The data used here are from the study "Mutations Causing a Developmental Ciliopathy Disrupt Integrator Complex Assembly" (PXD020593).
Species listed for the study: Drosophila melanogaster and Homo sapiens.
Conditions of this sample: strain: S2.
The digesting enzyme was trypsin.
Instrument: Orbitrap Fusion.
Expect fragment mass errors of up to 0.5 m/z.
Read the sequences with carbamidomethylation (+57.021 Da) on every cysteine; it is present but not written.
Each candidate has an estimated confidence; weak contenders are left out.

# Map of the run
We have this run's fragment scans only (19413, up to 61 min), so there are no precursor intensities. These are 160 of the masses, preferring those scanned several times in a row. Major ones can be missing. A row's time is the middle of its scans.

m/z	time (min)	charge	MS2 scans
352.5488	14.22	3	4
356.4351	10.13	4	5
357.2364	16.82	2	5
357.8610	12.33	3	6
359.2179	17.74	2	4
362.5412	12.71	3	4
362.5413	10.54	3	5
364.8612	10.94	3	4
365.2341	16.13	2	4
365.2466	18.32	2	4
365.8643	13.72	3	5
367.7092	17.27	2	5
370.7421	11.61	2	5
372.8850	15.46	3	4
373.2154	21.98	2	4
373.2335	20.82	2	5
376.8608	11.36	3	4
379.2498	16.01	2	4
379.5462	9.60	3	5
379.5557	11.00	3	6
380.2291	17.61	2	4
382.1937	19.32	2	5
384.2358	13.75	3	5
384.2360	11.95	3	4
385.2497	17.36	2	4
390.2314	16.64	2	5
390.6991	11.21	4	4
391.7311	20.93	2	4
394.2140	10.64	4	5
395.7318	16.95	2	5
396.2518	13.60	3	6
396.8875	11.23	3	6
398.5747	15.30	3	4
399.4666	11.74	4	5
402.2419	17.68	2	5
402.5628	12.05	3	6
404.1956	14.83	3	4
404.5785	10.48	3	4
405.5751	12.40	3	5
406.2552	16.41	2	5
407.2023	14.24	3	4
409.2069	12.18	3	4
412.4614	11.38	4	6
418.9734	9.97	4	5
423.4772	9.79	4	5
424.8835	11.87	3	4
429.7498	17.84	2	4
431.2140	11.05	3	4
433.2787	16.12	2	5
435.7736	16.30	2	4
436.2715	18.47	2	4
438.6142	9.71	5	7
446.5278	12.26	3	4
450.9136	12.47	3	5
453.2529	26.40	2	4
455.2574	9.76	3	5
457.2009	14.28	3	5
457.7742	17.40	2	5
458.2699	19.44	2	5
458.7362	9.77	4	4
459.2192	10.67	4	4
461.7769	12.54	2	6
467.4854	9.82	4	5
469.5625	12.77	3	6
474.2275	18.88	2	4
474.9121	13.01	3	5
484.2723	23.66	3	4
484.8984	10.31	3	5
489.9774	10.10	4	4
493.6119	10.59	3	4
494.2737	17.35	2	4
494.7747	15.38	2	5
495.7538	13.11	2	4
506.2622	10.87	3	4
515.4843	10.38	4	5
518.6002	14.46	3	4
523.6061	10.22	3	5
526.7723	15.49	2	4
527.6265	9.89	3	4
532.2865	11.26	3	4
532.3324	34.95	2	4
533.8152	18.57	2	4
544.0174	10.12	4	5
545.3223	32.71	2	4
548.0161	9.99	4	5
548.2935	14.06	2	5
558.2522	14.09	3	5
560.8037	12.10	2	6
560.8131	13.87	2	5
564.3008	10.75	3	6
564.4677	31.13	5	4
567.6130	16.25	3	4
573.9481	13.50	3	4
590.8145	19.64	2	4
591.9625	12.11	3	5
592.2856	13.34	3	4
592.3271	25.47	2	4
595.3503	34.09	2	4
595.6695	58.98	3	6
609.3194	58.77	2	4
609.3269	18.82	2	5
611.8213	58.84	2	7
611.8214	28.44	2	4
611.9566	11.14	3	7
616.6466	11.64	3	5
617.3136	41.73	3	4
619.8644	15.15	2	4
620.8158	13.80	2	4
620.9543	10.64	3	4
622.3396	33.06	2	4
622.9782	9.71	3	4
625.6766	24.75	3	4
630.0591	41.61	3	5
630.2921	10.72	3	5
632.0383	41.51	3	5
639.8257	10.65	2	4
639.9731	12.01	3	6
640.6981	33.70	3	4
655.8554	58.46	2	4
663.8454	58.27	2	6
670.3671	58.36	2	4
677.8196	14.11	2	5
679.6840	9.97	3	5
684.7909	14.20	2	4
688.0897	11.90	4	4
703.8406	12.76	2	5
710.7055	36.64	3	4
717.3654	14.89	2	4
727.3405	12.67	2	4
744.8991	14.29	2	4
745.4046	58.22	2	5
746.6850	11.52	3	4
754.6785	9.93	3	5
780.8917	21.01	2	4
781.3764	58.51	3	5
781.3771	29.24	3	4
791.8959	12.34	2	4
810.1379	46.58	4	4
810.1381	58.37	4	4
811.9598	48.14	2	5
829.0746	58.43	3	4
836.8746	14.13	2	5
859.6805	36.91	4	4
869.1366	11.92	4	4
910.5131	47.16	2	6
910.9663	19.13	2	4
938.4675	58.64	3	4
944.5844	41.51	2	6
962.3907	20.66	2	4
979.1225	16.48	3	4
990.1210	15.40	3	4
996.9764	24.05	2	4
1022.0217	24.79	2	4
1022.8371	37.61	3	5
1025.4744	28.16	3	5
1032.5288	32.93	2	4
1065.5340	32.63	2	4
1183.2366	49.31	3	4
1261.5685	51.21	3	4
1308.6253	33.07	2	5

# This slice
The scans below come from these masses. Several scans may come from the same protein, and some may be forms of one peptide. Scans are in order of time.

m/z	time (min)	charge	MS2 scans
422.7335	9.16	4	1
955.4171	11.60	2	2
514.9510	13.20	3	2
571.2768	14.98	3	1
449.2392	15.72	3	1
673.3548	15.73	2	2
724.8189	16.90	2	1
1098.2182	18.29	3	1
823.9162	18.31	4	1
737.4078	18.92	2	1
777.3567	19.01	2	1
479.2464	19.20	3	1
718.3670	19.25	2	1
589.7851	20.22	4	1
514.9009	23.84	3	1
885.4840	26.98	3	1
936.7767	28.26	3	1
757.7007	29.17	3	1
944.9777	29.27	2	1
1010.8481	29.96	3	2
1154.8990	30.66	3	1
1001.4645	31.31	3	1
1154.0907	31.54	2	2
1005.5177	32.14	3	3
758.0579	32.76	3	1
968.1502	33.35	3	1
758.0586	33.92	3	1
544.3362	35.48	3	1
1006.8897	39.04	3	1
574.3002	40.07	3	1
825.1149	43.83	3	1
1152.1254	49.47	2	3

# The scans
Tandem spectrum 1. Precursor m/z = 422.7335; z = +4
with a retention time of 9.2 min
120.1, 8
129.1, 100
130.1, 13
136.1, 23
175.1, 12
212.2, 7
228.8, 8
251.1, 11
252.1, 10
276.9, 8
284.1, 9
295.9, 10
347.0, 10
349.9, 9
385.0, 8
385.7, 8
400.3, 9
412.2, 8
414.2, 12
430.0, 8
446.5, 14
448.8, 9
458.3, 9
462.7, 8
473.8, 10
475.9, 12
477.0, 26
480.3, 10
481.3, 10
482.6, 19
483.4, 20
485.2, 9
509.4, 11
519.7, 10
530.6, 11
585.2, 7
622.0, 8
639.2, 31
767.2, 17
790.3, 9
Marked peaks: no assignments
Call: no peptide assigned

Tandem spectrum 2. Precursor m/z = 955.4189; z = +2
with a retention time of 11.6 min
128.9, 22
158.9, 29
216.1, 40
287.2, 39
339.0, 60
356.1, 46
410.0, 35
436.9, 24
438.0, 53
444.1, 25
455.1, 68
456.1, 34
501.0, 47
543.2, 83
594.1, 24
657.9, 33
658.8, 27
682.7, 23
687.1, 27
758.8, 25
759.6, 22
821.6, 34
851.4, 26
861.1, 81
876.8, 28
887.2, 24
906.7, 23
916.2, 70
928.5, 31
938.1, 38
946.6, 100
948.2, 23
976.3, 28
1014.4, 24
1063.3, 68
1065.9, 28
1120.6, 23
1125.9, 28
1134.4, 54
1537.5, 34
Marked peaks: 444.1 (y4), 501.0 (y5 +G), 687.1 (y7 +DA), 861.1 (y9 +SS), 976.3 (y10 +D), 1063.3 (y11 +S), 1134.4 (y12 +A), 216.1 (b2 +QS), 287.2 (b3 +A), 128.9 (y1-H2O), 356.1 (b4-H2O), 455.1 (b5-H2O), 543.2 (b6-NH3), 916.2 (b10-H2O), 946.6 (parent-H2O(2+))
Call: QSASVSSEASDSSDAGPEAK
Conf.: 0.90

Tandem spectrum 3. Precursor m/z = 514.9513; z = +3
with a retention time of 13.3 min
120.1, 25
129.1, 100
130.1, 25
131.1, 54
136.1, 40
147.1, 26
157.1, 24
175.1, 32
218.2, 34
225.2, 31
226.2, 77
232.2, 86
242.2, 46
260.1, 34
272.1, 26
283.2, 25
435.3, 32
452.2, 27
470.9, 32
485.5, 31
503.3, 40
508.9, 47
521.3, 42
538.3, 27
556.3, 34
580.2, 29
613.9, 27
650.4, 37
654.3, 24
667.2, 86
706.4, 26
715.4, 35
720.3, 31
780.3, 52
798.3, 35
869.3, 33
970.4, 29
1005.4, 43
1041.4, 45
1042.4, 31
Marked peaks: 175.1 (y1 +R), 452.2 (y3 +YN), 580.2 (y4 +Q), 667.2 (y5 +S), 780.3 (y6 +L), 1005.4 (y8 +PQ), 503.3 (y8(2+)), 715.4 (y12(2+)), 538.3 (b5), 272.1 (y2-NH3), 706.4 (y12-H2O(2+)), 508.9 (parent-H2O(3+)), 136.1 (imm(Y))
Call: IAKPQPQLSQYNR
Conf.: 0.98

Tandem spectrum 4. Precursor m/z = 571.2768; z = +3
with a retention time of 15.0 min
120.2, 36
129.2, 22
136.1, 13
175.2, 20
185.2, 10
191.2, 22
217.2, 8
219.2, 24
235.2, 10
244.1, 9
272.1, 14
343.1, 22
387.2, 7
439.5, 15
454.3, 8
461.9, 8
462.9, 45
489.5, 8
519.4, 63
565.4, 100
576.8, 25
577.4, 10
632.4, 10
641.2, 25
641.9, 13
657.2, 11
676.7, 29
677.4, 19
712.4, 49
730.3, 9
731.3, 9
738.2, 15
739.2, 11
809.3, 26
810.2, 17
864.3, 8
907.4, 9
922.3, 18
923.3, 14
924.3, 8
Marked peaks: 175.2 (y1 +R), 387.2 (y3 +PD), 462.9 (y8(2+)), 519.4 (y9(2+) +I), 641.2 (y11(2+) +ED), 676.7 (y12(2+) +A), 712.4 (y13(2+) +A), 632.4 (y11-H2O(2+)), 343.1 (b3-NH3), 657.2 (y5 or b6-H2O), 565.4 (parent-H2O(3+))
Call: QCAAEDIPAVNRPDR
Conf.: 0.99

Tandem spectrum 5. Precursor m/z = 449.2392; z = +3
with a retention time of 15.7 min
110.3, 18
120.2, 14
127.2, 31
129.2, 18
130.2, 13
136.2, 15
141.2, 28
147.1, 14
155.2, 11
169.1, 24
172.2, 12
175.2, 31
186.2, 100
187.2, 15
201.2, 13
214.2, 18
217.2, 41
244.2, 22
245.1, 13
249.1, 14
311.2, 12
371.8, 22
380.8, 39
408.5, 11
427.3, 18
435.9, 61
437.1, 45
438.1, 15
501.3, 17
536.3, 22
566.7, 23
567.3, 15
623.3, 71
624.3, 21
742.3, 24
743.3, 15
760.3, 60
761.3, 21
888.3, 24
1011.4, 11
Marked peaks: 175.2 (y1 +R), 536.3 (y4 +VYV), 623.3 (y5 +S), 760.3 (y6 +H), 380.8 (y6(2+)), 888.3 (y7 +Q), 501.3 (y8(2+) +L), 566.7 (y9(2+) +M), 214.2 (b2 +NV), 371.8 (y6-H2O(2+)), 435.9 (y7-H2O(2+)), 186.2 (a2), 110.3 (imm(H)), 136.2 (imm(Y)), 624.3 (y5 iso1), 761.3 (y6 iso1)
Call: NVMLQHSVYVR
Conf.: 0.99

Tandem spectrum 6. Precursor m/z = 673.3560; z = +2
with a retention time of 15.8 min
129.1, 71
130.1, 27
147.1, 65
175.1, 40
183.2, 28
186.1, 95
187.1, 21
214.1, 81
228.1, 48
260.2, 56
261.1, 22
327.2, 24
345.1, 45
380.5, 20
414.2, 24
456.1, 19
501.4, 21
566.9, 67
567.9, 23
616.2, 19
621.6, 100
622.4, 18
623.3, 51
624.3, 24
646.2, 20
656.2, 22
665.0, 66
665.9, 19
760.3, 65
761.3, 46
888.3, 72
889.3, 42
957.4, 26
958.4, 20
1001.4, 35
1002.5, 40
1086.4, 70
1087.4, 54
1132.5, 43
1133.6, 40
Same neutral mass as scan 5, in a different charge state and at about the same time. Shared peaks include that scan's b2, y1, y5, y6, y7, y8(2+) and y9(2+).
Marked peaks: 175.1 (y1 +R), 623.3 (y5), 760.3 (y6 +H), 888.3 (y7 +Q), 1001.4 (y8 +L), 501.4 (y8(2+)), 1132.5 (y9 +M), 566.9 (y9(2+)), 616.2 (y10(2+) +V), 214.1 (b2 +NV), 345.1 (b3 +M), 327.2 (b3-H2O), 186.1 (a2), 624.3 (y5 iso1), 889.3 (y7 iso1)
Call: NVMLQHSVYVR
Conf.: 0.99

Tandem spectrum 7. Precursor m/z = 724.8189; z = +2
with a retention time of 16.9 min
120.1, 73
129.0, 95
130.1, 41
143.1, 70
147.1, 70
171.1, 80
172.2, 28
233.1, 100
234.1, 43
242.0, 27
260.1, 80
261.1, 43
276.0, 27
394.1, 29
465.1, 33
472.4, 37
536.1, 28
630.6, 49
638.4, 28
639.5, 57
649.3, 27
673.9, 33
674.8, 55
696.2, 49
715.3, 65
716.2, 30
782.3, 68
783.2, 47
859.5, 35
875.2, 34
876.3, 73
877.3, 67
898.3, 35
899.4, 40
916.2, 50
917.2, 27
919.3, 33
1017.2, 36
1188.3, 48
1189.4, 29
Marked peaks: 147.1 (y1 +K), 394.1 (y3 +CS), 465.1 (y4 +A), 536.1 (y5 +A), 696.2 (y6 +C), 859.5 (y7 +Y), 916.2 (y8 +G), 1017.2 (y9 +T), 1188.3 (y11 +GN), 129.0 (y1-H2O), 233.1 (a2), 120.1 (imm(F)), 917.2 (y8 iso1), 1189.4 (y11 iso1)
Call: LFGNTGYCAACSK
Conf.: 0.99

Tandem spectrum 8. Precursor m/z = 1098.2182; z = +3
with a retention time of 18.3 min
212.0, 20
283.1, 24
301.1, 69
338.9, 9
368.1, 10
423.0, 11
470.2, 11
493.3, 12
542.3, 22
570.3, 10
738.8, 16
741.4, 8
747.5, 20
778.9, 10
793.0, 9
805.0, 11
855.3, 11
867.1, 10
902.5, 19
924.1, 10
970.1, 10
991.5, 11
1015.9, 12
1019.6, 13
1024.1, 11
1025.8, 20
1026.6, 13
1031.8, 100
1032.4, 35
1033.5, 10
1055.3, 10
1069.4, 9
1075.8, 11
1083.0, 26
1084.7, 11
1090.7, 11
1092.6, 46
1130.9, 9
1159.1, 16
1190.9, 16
Marked peaks: 301.1 (y3 +PGK), 542.3 (y5 +QL), 1019.6 (y21(2+)), 1031.8 (y32(3+)), 570.3 (b6), 1130.9 (b24(2+)), 1159.1 (b25(2+) +G), 283.1 (y3-H2O), 1092.6 (parent-H2O(3+))
Call: LSPNASATSSTTHTTGGQTPSTSSGLHAIQLPGK
Conf.: 0.60

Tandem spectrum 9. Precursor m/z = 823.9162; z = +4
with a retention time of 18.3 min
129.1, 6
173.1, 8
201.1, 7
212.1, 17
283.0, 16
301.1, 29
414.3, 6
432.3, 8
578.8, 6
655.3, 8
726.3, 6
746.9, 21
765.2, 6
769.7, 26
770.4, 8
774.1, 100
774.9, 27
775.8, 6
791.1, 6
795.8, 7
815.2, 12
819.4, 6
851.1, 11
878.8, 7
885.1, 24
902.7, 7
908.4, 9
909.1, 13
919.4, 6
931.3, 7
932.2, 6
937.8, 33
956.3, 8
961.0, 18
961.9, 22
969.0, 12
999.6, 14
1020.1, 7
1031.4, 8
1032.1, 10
Marked peaks: 301.1 (y3 +PGK), 414.3 (y4 +L), 655.3 (y6 +IQ), 726.3 (y7 +A), 432.3 (y8(2+) +H), 746.9 (y15(2+)), 969.0 (y20(2+)), 885.1 (y27(3+)), 908.4 (y28(3+) +A), 937.8 (y29(3+) +S), 201.1 (b2 +LS), 129.1 (y1-H2O), 283.0 (y3-H2O), 173.1 (a2), 999.6 (b11-H2O or y31(3+))
Call: LSPNASATSSTTHTTGGQTPSTSSGLHAIQLPGK
Conf.: 0.90

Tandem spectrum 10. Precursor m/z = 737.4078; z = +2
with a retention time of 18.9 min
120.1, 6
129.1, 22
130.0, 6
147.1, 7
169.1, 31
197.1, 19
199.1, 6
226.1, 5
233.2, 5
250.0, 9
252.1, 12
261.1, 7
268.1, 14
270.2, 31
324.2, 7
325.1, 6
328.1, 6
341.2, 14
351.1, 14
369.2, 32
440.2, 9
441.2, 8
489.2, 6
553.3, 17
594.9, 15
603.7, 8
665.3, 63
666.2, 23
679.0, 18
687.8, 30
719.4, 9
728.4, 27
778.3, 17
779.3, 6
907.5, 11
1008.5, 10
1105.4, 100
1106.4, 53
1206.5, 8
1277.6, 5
Marked peaks: 440.2 (y4), 665.3 (y6 +PQ), 778.3 (y7 +I), 907.5 (y8 +E), 1008.5 (y9 +T), 1105.4 (y10 +P), 553.3 (y10(2+)), 1206.5 (y11 +T), 603.7 (y11(2+)), 1277.6 (y12 +A), 687.8 (y13(2+) +P), 197.1 (b2 +VP), 268.1 (b3 +A), 369.2 (b4 +T), 594.9 (y11-H2O(2+)), 679.0 (y13-H2O(2+)), 250.0 (b3-H2O), 351.1 (b4-H2O), 169.1 (a2), 341.2 (a4), 728.4 (parent-H2O(2+)), 666.2 (y6 iso1), 779.3 (y7 iso1), 1106.4 (y10 iso1)
Call: VPATPTEIPQPAPR
Conf.: 0.99

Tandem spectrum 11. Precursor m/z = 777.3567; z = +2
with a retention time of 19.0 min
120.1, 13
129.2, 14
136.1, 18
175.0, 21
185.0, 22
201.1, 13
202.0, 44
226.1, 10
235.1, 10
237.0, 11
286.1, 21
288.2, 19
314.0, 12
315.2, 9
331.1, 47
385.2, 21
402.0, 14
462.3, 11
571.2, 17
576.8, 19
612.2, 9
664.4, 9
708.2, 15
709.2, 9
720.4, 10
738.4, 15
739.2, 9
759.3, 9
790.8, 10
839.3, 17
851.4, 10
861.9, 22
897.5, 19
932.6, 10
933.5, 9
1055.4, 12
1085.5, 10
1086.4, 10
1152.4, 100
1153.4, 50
Marked peaks: 175.0 (y1 +R), 738.4 (y6), 839.3 (y7 +T), 1055.4 (y9 +SE), 1152.4 (y10 +P), 576.8 (y10(2+)), 612.2 (y11(2+) +A), 202.0 (b2 +SN), 331.1 (b3 +E), 402.0 (b4 +A), 286.1 (y2-H2O), 720.4 (y6-H2O), 185.0 (b2-NH3), 314.0 (b3-NH3), 385.2 (b4-NH3), 1085.5 (b11-H2O), 120.1 (imm(F)), 1153.4 (y10 iso1)
Call: SNEAPSETSSLFER
Conf.: 0.99

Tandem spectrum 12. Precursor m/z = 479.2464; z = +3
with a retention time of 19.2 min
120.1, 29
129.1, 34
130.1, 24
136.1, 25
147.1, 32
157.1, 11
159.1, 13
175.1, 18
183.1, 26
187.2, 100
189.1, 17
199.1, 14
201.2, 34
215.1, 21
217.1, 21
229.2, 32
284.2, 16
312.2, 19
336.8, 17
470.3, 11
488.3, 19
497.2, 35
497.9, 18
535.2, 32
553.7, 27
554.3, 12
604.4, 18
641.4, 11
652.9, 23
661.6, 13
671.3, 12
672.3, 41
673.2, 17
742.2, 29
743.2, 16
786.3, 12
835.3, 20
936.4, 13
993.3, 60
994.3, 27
Marked peaks: 147.1 (y1 +K), 535.2 (y5), 672.3 (y6 +H), 336.8 (y6(2+)), 835.3 (y7 +Y), 936.4 (y8 +T), 993.3 (y9 +G), 497.2 (y9(2+)), 553.7 (y10(2+) +L), 604.4 (y11(2+) +T), 661.6 (y12(2+) +D), 229.2 (b2 +ID), 129.1 (y1-H2O), 488.3 (y9-H2O(2+)), 652.9 (y12-H2O(2+)), 312.2 (b3-H2O), 201.2 (a2), 136.1 (imm(Y)), 673.2 (y6 iso1), 994.3 (y9 iso1)
Call: IDTLGTYHGMSLK
Conf.: 0.99

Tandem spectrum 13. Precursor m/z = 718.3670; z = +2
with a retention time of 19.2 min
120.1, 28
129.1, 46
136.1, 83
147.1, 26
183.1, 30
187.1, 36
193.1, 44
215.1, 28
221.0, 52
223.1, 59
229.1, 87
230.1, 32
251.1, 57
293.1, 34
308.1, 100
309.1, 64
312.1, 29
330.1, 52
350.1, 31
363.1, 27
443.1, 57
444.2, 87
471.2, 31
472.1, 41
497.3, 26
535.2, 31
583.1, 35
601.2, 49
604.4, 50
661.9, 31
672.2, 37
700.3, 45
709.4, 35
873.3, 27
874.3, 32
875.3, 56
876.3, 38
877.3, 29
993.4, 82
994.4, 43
Same neutral mass as scan 12, in a different charge state and at about the same time. The peaks in common include that scan's b2, y1, y5, y6, y9, y9(2+), y11(2+) and y12(2+).
Marked peaks: 147.1 (y1 +K), 535.2 (y5), 672.2 (y6 +H), 993.4 (y9 +GTY), 497.3 (y9(2+)), 604.4 (y11(2+) +TL), 661.9 (y12(2+) +D), 229.1 (b2 +ID), 330.1 (b3 +T), 443.1 (b4 +L), 601.2 (b6 +GT), 312.1 (b3-H2O), 873.3 (a8), 709.4 (parent-H2O(2+)), 136.1 (imm(Y)), 994.4 (y9 iso1)
Call: IDTLGTYHGMSLK
Conf.: 0.99

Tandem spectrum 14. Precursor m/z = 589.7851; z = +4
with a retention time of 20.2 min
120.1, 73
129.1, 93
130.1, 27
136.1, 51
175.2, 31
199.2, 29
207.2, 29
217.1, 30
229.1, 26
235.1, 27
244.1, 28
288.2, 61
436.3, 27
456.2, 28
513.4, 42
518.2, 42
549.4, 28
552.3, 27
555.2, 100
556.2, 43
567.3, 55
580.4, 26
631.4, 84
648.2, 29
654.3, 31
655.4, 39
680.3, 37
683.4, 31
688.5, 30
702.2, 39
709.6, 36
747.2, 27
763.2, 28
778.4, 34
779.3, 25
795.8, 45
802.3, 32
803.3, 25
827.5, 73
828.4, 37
Marked peaks: 175.2 (y1 +R), 555.2 (y4 +YCG), 654.3 (y5 +V), 552.3 (y14(3+)), 518.2 (b4), 631.4 (b5 +I), 702.2 (b6 +A), 567.3 (b10(2+)), 778.4 (b14(2+)), 120.1 (imm(F)), 136.1 (imm(Y)), 556.2 (y4 iso1)
Call: KELFIAPEGM[Oxidation]HTGQFVYCGR
Conf.: 0.99

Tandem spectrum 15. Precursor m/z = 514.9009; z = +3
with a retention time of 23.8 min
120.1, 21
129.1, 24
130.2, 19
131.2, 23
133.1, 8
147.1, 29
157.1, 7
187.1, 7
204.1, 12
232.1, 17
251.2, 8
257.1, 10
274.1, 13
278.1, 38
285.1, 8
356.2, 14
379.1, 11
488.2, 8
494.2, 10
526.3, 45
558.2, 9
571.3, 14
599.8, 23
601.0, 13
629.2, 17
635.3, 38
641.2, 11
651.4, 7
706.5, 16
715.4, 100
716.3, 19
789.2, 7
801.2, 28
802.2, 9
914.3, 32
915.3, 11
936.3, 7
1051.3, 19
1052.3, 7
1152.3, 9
Marked peaks: 147.1 (y1 +K), 278.1 (y2 +M), 204.1 (y3(2+) +E), 494.2 (y4 +S), 641.2 (y5 +F), 801.2 (y6 +C), 914.3 (y7 +L), 1051.3 (y8 +H), 526.3 (y8(2+)), 599.8 (y9(2+) +F), 635.3 (y10(2+) +A), 715.4 (y11(2+) +C), 274.1 (b2 +IC), 629.2 (b5 +AFH), 120.1 (imm(F)), 802.2 (y6 iso1), 915.3 (y7 iso1), 1052.3 (y8 iso1)
Call: ICAFHLCFSEMK
Conf.: 0.99

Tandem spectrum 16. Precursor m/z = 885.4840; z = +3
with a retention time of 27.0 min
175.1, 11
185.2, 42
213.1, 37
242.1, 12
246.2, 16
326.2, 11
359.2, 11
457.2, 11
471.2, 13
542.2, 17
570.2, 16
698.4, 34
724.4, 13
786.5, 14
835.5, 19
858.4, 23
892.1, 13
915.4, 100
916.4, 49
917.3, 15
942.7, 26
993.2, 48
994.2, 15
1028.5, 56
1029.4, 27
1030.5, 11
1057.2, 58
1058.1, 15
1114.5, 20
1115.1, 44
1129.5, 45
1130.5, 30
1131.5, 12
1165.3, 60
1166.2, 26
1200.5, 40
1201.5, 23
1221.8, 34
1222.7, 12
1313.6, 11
Marked peaks: 175.1 (y1 +R), 835.5 (y15(2+)), 892.1 (y16(2+) +I), 942.7 (y17(2+) +T), 993.2 (y18(2+) +T), 1028.5 (y19(2+) +A), 1057.2 (y20(2+) +G), 1114.5 (y21(2+) +D), 1165.3 (y22(2+) +T), 1221.8 (y23(2+) +L), 213.1 (b2 +VI), 326.2 (b3 +L), 542.2 (b5 +TD), 1313.6 (b13), 185.2 (a2)
Call: VILTDGATTIVQTRPGETVGELVER
Conf.: 0.90

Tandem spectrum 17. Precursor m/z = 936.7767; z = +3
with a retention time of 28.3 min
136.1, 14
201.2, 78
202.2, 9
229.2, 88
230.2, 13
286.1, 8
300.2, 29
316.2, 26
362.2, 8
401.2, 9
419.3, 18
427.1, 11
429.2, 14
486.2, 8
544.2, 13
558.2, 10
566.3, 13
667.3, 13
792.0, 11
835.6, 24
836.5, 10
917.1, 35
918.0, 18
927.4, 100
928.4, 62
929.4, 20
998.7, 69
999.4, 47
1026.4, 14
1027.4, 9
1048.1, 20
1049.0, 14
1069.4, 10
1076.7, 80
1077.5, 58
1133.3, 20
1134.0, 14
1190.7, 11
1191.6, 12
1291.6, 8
Marked peaks: no assignments
Call: not identified

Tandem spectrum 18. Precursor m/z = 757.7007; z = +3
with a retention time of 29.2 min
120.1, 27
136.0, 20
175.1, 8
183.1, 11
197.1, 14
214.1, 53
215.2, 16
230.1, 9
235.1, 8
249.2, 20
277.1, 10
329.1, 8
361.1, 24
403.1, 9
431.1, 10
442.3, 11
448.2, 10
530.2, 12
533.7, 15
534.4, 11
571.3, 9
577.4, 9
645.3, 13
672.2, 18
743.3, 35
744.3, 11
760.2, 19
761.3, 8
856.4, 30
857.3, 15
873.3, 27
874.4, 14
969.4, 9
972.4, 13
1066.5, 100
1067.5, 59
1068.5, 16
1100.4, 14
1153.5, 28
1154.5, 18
Marked peaks: 175.1 (y1 +R), 230.1 (y3(2+) +HF), 530.2 (y4 +A), 645.3 (y5 +D), 760.2 (y6 +D), 873.3 (y7 +L), 972.4 (y8 +V), 1100.4 (y10 +GA), 277.1 (b2 +YL), 743.3 (y6-NH3), 856.4 (y7-NH3), 577.4 (b10-H2O(2+)), 120.1 (imm(F)), 136.0 (imm(Y)), 744.3 (y6-NH3 iso1), 761.3 (y6 iso1), 857.3 (y7-NH3 iso1), 874.4 (y7 iso1)
Call: YLTQQTMGTFGAVLDDAHFR
Conf.: 0.90

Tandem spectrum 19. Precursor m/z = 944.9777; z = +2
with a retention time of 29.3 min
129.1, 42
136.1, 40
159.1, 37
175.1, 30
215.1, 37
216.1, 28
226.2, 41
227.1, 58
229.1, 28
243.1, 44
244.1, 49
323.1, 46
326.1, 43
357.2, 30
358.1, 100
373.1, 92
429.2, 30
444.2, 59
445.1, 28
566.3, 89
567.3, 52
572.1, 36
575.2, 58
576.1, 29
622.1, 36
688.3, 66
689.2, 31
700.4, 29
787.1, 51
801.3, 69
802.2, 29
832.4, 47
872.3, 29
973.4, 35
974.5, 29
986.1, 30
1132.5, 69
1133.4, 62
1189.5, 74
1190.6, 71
Marked peaks: 175.1 (y1 +R), 373.1 (y3 +PT), 444.2 (y4 +A), 575.2 (y5 +M), 688.3 (y6 +I), 801.3 (y7 +I), 872.3 (y8 +A), 1132.5 (y10 +PY), 1189.5 (y11 +G), 243.1 (b2 +LE), 358.1 (b3 +D), 572.1 (b5 +VD), 700.4 (b6 +Q), 215.1 (a2), 429.2 (a4), 136.1 (imm(Y)), 576.1 (y5 iso1), 689.2 (y6 iso1), 802.2 (y7 iso1), 1133.4 (y10 iso1)
Call: LEDVDQGPYAIIMAPTR
Conf.: 0.99

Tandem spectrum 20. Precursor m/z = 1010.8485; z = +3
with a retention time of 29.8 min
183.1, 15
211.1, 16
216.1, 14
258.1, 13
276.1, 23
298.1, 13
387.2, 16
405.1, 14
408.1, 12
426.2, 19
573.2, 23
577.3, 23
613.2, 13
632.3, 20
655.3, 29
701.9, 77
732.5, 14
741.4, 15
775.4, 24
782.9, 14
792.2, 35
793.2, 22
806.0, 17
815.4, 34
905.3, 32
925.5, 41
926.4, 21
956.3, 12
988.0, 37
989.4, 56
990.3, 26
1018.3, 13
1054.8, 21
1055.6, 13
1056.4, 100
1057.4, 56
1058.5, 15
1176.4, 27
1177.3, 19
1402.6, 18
Marked peaks: 276.1 (y2 +EK), 405.1 (y3 +E), 632.3 (y5 +NL), 792.2 (y6 +C), 905.3 (y7 +I), 1018.3 (y8 +I), 1176.4 (y10 +GT), 1402.6 (y12 +PE), 701.9 (y12(2+)), 775.4 (y13(2+) +M[Oxidation]), 988.0 (y17(2+)), 655.3 (b6), 925.5 (b9 +GNV), 1056.4 (b10 +M), 577.3 (b11(2+) +P), 741.4 (b14(2+) +LSQ), 956.3 (b18(2+)), 258.1 (y2-H2O), 387.2 (y3-H2O), 183.1 (b2-NH3), 732.5 (b14-H2O(2+)), 806.0 (b15-H2O(2+)), 793.2 (y6 iso1), 926.4 (b9 iso1), 1057.4 (b10 iso1), 1177.3 (y10 iso1)
Call: KATLQIGNVMPLSQM[Oxidation]PEGTIICNLEEK
Conf.: 0.99

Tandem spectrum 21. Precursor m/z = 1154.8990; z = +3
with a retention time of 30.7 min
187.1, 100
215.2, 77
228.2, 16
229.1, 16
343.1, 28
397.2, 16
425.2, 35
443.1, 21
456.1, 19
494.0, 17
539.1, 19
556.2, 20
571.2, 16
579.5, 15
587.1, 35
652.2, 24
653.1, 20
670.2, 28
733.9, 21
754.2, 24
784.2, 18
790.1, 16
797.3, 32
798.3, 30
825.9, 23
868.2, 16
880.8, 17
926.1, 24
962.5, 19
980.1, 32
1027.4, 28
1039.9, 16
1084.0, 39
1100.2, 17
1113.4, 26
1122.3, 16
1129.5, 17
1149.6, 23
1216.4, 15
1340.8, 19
Marked peaks: 587.1 (y5), 797.3 (y7 +PL), 1129.5 (y11), 1216.4 (y12 +S), 733.9 (y14(2+) +HI), 825.9 (y16(2+) +PS), 962.5 (y19(2+) +DGT), 1027.4 (y20(2+) +E), 1084.0 (y21(2+) +N), 1340.8 (y28(2+)), 215.2 (b2 +TL), 443.1 (b4 +LD), 556.2 (b5 +L), 670.2 (b6 +N), 425.2 (b4-H2O), 652.2 (b6-H2O), 187.1 (a2)
Call: TLLDLNLDGGGGGLNEDGTPSHISSSASPLPSPMR
Conf.: 0.90

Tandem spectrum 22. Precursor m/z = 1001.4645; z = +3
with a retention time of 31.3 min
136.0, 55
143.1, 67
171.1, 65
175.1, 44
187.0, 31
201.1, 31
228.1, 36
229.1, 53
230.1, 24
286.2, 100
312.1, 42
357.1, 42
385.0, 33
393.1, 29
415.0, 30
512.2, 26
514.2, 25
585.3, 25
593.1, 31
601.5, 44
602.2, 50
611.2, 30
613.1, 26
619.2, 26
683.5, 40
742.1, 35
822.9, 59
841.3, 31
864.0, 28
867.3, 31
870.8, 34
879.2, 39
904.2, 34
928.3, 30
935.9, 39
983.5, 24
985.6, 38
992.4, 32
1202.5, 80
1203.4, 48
Marked peaks: 175.1 (y1 +R), 312.1 (y2 +H), 904.2 (y7), 1202.5 (y10 +PNS), 683.5 (y11(2+) +Y), 879.2 (y14(2+) +NYD), 935.9 (y15(2+) +I), 985.6 (y16(2+) +V), 171.1 (b2 +GL), 286.2 (b3 +D), 385.0 (b4 +V), 514.2 (b5 +E), 742.1 (b7 +DL), 393.1 (y3-H2O), 611.2 (b6-H2O), 143.1 (a2), 136.0 (imm(Y)), 1203.4 (y10 iso1)
Call: GLDVEDLQYVINYDYPNSSENYVHR
Conf.: 0.99

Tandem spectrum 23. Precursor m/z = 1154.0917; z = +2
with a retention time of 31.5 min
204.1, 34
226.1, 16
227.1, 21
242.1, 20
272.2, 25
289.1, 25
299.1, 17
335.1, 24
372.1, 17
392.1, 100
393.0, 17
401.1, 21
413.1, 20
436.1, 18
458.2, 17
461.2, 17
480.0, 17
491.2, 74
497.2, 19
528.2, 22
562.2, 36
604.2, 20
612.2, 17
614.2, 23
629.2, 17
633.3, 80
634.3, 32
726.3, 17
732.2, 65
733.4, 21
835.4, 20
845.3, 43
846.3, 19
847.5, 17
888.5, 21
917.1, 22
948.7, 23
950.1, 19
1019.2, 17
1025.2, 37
Marked peaks: 204.1 (y2 +GK), 335.1 (y3 +M), 392.1 (y4 +G), 491.2 (y5 +V), 562.2 (y6 +A), 633.3 (y7 +A), 732.2 (y8 +V), 845.3 (y9 +L), 272.2 (b3 +TGI), 528.2 (b5 +QQ), 629.2 (b6 +T), 612.2 (b6-NH3), 372.1 (a4), 393.0 (y4 iso1), 634.3 (y7 iso1), 846.3 (y9 iso1)
Call: TGIQQTSSMADTQLLVAAVGMGK
Conf.: 0.99

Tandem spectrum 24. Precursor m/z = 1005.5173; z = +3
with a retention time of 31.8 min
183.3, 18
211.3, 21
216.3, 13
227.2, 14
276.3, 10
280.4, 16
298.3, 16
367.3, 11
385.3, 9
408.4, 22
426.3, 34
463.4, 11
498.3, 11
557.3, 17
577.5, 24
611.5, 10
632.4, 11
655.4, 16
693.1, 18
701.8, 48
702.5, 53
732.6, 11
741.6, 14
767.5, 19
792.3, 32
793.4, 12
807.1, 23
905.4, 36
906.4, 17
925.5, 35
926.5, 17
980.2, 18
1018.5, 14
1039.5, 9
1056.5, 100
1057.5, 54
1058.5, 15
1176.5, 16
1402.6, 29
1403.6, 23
Compared with scan 20, the neutral mass is about 15.99 Da lighter. Shared peaks include scan 20's b14(2+), y5, y6, y7, y8, y10, y12 and y12(2+). Shifted by that mass, divided by the ion's charge: scan 20's y13(2+) to 767.5, y17(2+) to 980.2.
Marked peaks: 632.4 (y5), 792.3 (y6 +C), 905.4 (y7 +I), 1018.5 (y8 +I), 1176.5 (y10 +GT), 1402.6 (y12 +PE), 701.8 (y12(2+)), 767.5 (y13(2+) +M), 980.2 (y17(2+)), 655.4 (b6), 925.5 (b9 +GNV), 463.4 (b9(2+)), 1056.5 (b10 +M), 577.5 (b11(2+) +P), 741.6 (b14(2+) +LSQ), 807.1 (b15(2+) +M), 1039.5 (b10-NH3), 793.4 (y6 iso1), 906.4 (y7 iso1), 926.5 (b9 iso1), 1057.5 (b10 iso1), 1403.6 (y12 iso1)
Call: KATLQIGNVMPLSQMPEGTIICNLEEK
Conf.: 0.90

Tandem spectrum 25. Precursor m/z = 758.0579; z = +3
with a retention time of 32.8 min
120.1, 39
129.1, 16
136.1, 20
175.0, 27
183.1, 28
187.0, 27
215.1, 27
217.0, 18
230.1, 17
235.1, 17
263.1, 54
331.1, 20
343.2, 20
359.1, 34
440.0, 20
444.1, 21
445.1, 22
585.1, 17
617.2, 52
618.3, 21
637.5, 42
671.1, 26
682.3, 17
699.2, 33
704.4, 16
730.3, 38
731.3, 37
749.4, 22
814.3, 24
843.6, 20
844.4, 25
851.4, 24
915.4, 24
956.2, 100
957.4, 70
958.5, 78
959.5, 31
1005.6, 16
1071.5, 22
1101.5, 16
Marked peaks: 175.0 (y1 +R), 359.1 (y3 +PS), 699.2 (y6 +NLL), 814.3 (y7 +N[Deamidated]), 915.4 (y8 +T), 1101.5 (y9 +W), 851.4 (y14(2+)), 956.2 (y16(2+) +PI), 637.5 (y16(3+)), 1005.6 (y17(2+) +V), 263.1 (b2 +FD), 230.1 (b4(2+) +VP), 730.3 (b12(2+)), 844.4 (b14(2+) +N[Deamidated]N), 682.3 (y6-NH3), 235.1 (a2), 120.1 (imm(F))
Call: FDVPINDIEKWTN[Deamidated]NLLPSR
Conf.: 0.85
Next best: FDVPINDIEKWTNN[Deamidated]LLPSR - 0.15

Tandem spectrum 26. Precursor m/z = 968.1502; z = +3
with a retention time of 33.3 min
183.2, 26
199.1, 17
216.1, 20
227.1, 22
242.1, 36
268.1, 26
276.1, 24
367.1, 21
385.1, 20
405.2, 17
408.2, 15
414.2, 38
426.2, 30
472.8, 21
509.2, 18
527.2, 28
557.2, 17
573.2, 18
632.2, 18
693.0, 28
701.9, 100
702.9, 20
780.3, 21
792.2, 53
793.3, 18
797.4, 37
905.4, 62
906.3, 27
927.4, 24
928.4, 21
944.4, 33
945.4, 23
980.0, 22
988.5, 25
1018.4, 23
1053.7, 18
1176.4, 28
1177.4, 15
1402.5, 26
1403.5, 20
Against scan 20, this peptide measures about 128.09 Da lighter. Shared peaks include that scan's y3, y5, y6, y7, y8, y10, y12 and y12(2+). Shifted by that mass: that scan's b6 to 527.2 (b5 here), b9 to 797.4 (b8 here).
Marked peaks: 276.1 (y2 +EK), 405.2 (y3 +E), 632.2 (y5 +NL), 792.2 (y6 +C), 905.4 (y7 +I), 1018.4 (y8 +I), 1176.4 (y10 +GT), 1402.5 (y12 +PE), 701.9 (y12(2+)), 980.0 (y17(2+)), 1053.7 (y18(2+) +M[Oxidation]), 414.2 (b4), 527.2 (b5 +I), 797.4 (b8 +GNV), 944.4 (b9 +M[Oxidation]), 472.8 (b9(2+)), 268.1 (b3-H2O), 509.2 (b5-H2O), 780.3 (b8-NH3), 927.4 (b9-NH3), 793.3 (y6 iso1), 906.3 (y7 iso1), 945.4 (b9 iso1), 1177.4 (y10 iso1), 1403.5 (y12 iso1)
Call: ATLQIGNVM[Oxidation]PLSQMPEGTIICNLEEK
Conf.: 0.85
Next best: ATLQIGNVMPLSQM[Oxidation]PEGTIICNLEEK - 0.05

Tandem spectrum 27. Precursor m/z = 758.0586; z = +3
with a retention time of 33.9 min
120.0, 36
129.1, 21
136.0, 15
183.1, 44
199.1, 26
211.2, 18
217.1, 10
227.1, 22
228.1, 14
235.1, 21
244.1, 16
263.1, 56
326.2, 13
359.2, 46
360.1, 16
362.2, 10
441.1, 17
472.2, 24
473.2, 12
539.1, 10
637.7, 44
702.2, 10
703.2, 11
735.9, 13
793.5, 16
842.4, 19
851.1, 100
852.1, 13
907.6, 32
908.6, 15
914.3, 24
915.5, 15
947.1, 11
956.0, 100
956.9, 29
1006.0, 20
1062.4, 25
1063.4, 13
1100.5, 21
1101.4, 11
The same precursor as scan 25. A modification may sit on another residue here, which would move the fragments between the two sites. Shared peaks include scan 25's b2, y3, y14(2+), y16(2+) and y16(3+).
Marked peaks: 359.2 (y3 +PSR), 472.2 (y4 +L), 914.3 (y8), 1100.5 (y9 +W), 735.9 (y12(2+) +IEK), 793.5 (y13(2+) +D), 851.1 (y14(2+) +N[Deamidated]), 907.6 (y15(2+) +I), 956.0 (y16(2+) +P), 637.7 (y16(3+)), 263.1 (b2 +FD), 362.2 (b3 +V), 244.1 (y2-H2O), 947.1 (y16-H2O(2+)), 441.1 (b4-H2O), 235.1 (a2), 842.4 (y14-NH3(2+) or y14-H2O(2+)), 1006.0 (b17(2+) or y17(2+)), 120.0 (imm(F)), 360.1 (y3 iso1), 1101.4 (y9 iso1)
Call: FDVPIN[Deamidated]DIEKWTNNLLPSR
Conf.: 0.85

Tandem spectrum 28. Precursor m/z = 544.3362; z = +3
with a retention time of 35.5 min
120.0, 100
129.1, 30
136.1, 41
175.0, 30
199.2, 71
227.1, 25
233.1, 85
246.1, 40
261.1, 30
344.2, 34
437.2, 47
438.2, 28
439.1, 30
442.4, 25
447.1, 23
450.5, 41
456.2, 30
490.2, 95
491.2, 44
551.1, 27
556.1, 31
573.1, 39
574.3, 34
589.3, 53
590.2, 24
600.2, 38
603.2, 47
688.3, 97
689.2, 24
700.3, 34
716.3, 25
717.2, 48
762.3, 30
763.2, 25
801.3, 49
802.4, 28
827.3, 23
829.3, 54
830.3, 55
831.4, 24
Marked peaks: 246.1 (y2 +VK), 490.2 (y4 +PF), 589.3 (y5 +V), 688.3 (y6 +V), 801.3 (y7 +I), 456.2 (b4), 603.2 (b5 +F), 717.2 (b6 +N), 830.3 (b7 +I), 439.1 (b4-NH3), 120.0 (imm(F)), 590.2 (y5 iso1), 689.2 (y6 iso1), 802.4 (y7 iso1), 831.4 (b7 iso1)
Call: KVDLFNIIVVPFVK
Conf.: 0.99

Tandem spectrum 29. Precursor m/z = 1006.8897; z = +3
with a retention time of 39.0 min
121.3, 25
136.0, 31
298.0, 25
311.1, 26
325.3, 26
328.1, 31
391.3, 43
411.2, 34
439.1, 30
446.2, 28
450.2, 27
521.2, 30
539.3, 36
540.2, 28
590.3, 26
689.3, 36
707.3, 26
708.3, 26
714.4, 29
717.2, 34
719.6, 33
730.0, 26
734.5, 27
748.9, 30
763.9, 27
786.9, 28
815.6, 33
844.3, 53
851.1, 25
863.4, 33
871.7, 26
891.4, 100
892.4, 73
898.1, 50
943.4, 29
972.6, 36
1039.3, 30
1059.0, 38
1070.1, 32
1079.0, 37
Marked peaks: no assignments
Call: not identified

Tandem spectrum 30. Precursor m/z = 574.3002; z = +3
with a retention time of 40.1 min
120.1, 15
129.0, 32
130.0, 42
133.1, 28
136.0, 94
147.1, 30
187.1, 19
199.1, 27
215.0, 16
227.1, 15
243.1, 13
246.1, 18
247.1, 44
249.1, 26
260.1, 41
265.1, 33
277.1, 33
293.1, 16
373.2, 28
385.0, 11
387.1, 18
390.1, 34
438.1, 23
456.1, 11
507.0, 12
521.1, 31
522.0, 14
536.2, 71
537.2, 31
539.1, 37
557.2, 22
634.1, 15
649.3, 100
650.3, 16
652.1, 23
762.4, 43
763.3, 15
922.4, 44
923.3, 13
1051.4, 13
Marked peaks: 147.1 (y1 +K), 260.1 (y2 +L), 373.2 (y3 +L), 187.1 (y3(2+)), 536.2 (y4 +Y), 649.3 (y5 +L), 762.4 (y6 +L), 922.4 (y7 +C), 1051.4 (y8 +E), 293.1 (b2 +EY), 456.1 (b3 +Y), 557.2 (b4 +T), 129.0 (y1-H2O), 243.1 (y2-NH3), 438.1 (b3-H2O), 539.1 (b4-H2O), 265.1 (a2), 136.0 (imm(Y)), 537.2 (y4 iso1), 650.3 (y5 iso1), 763.3 (y6 iso1), 923.3 (y7 iso1)
Call: EYYTLECLLYLLK
Conf.: 0.99

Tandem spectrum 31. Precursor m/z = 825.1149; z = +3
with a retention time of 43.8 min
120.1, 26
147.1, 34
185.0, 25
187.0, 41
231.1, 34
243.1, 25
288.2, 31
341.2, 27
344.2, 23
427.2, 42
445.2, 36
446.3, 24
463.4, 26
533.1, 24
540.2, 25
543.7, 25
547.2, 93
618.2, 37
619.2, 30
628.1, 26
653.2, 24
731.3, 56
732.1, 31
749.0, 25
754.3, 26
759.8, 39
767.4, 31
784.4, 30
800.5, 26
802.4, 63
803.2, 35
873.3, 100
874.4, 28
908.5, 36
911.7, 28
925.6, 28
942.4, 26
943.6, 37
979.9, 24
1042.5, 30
Marked peaks: 147.1 (y1 +K), 547.2 (y5), 618.2 (y6 +A), 731.3 (y7 +I), 802.4 (y8 +A), 873.3 (y9 +A), 445.2 (b4), 784.4 (b7 +ILL), 243.1 (y2-NH3), 344.2 (y3-NH3), 540.2 (b5-H2O), 653.2 (b6-H2O), 187.0 (a2), 288.2 (a3), 732.1 (y7 iso1), 803.2 (y8 iso1), 874.4 (y9 iso1)
Call: TLTEILLETTNEEIAAIAGETLK
Conf.: 0.90

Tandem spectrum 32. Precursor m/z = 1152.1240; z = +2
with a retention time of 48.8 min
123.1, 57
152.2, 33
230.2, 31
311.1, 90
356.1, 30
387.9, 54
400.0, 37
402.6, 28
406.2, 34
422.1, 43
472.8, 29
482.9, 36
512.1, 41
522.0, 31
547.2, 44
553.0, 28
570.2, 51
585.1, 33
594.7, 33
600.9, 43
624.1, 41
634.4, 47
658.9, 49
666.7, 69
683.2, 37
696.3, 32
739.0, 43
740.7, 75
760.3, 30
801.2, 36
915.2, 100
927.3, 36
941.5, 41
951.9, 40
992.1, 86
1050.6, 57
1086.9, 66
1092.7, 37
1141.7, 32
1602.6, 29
Marked peaks: no assignments
Call: unassigned

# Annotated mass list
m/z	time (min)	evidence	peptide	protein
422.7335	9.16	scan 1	unknown	-
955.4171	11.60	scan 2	QSASVSSEASDSSDAGPEAK	mip120
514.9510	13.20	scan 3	IAKPQPQLSQYNR	hyx
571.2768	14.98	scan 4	QCAAEDIPAVNRPDR	hyx
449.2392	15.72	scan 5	NVMLQHSVYVR	hyx
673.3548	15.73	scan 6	NVMLQHSVYVR	hyx
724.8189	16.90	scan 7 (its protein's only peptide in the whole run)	LFGNTGYCAACSK	Beadex, isoform D (M9PI02) (rests on one peptide)
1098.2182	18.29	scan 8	LSPNASATSSTTHTTGGQTPSTSSGLHAIQLPGK (uncertain)	mip120, if the peptide is right
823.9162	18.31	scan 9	LSPNASATSSTTHTTGGQTPSTSSGLHAIQLPGK	mip120
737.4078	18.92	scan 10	VPATPTEIPQPAPR	loco
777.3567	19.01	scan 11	SNEAPSETSSLFER	loco
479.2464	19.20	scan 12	IDTLGTYHGMSLK	hyx
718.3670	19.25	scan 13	IDTLGTYHGMSLK	hyx
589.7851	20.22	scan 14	KELFIAPEGM[Oxidation]HTGQFVYCGR	RpL8
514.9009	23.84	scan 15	ICAFHLCFSEMK	hyx
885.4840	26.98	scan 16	VILTDGATTIVQTRPGETVGELVER	loco
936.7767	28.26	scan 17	unknown	-
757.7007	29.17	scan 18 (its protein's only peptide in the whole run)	YLTQQTMGTFGAVLDDAHFR	Ssl1 (rests on one peptide)
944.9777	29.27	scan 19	LEDVDQGPYAIIMAPTR	Probable ATP-dependent RNA helicase DDX23 (Q9VJ74)
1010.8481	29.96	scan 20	KATLQIGNVMPLSQM[Oxidation]PEGTIICNLEEK	RpL8
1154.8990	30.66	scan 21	TLLDLNLDGGGGGLNEDGTPSHISSSASPLPSPMR	EndoA
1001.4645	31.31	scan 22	GLDVEDLQYVINYDYPNSSENYVHR	mahe
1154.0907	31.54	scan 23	TGIQQTSSMADTQLLVAAVGMGK	MED8
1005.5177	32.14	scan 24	KATLQIGNVMPLSQMPEGTIICNLEEK	RpL8
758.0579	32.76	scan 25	FDVPINDIEKWTN[Deamidated]NLLPSR (site uncertain)	RpS15Aa
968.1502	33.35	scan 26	ATLQIGNVM[Oxidation]PLSQMPEGTIICNLEEK (site uncertain)	RpL8
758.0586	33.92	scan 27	FDVPIN[Deamidated]DIEKWTNNLLPSR	RpS15Aa
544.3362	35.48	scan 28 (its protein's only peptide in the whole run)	KVDLFNIIVVPFVK	Vps11 (rests on one peptide)
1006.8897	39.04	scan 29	unknown	-
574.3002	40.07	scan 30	EYYTLECLLYLLK	hyx
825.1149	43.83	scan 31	TLTEILLETTNEEIAAIAGETLK	Uncharacterized protein, isoform B (Q86B99)
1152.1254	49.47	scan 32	unknown	-

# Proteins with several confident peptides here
- Scans 2 and 9: 2 peptides of Protein lin-54 homolog (mip120, A1Z9E2). These scans cover residues 363-396 and 534-553 of its 950 residues. Scan 8 may belong here too.
- Scans 3, 4, 5, 6, 12, 13, 15 and 30: 6 peptides of Hyrax (hyx, Q9VHI1). These scans cover residues 53-91, 280-292, 310-322 and 480-491 of its 538 residues.
- Scans 10, 11 and 16: 3 peptides of Regulator of G-protein signaling loco (loco, Q9VCX1). These scans cover residues 1076-1100, 1275-1288 and 1411-1424 of its 1541 residues.
- Scans 14, 20, 24 and 26: 3 peptides of Large ribosomal subunit protein uL2 (RpL8, Q9V3G1). These scans cover residues 73-119 of its 256 residues.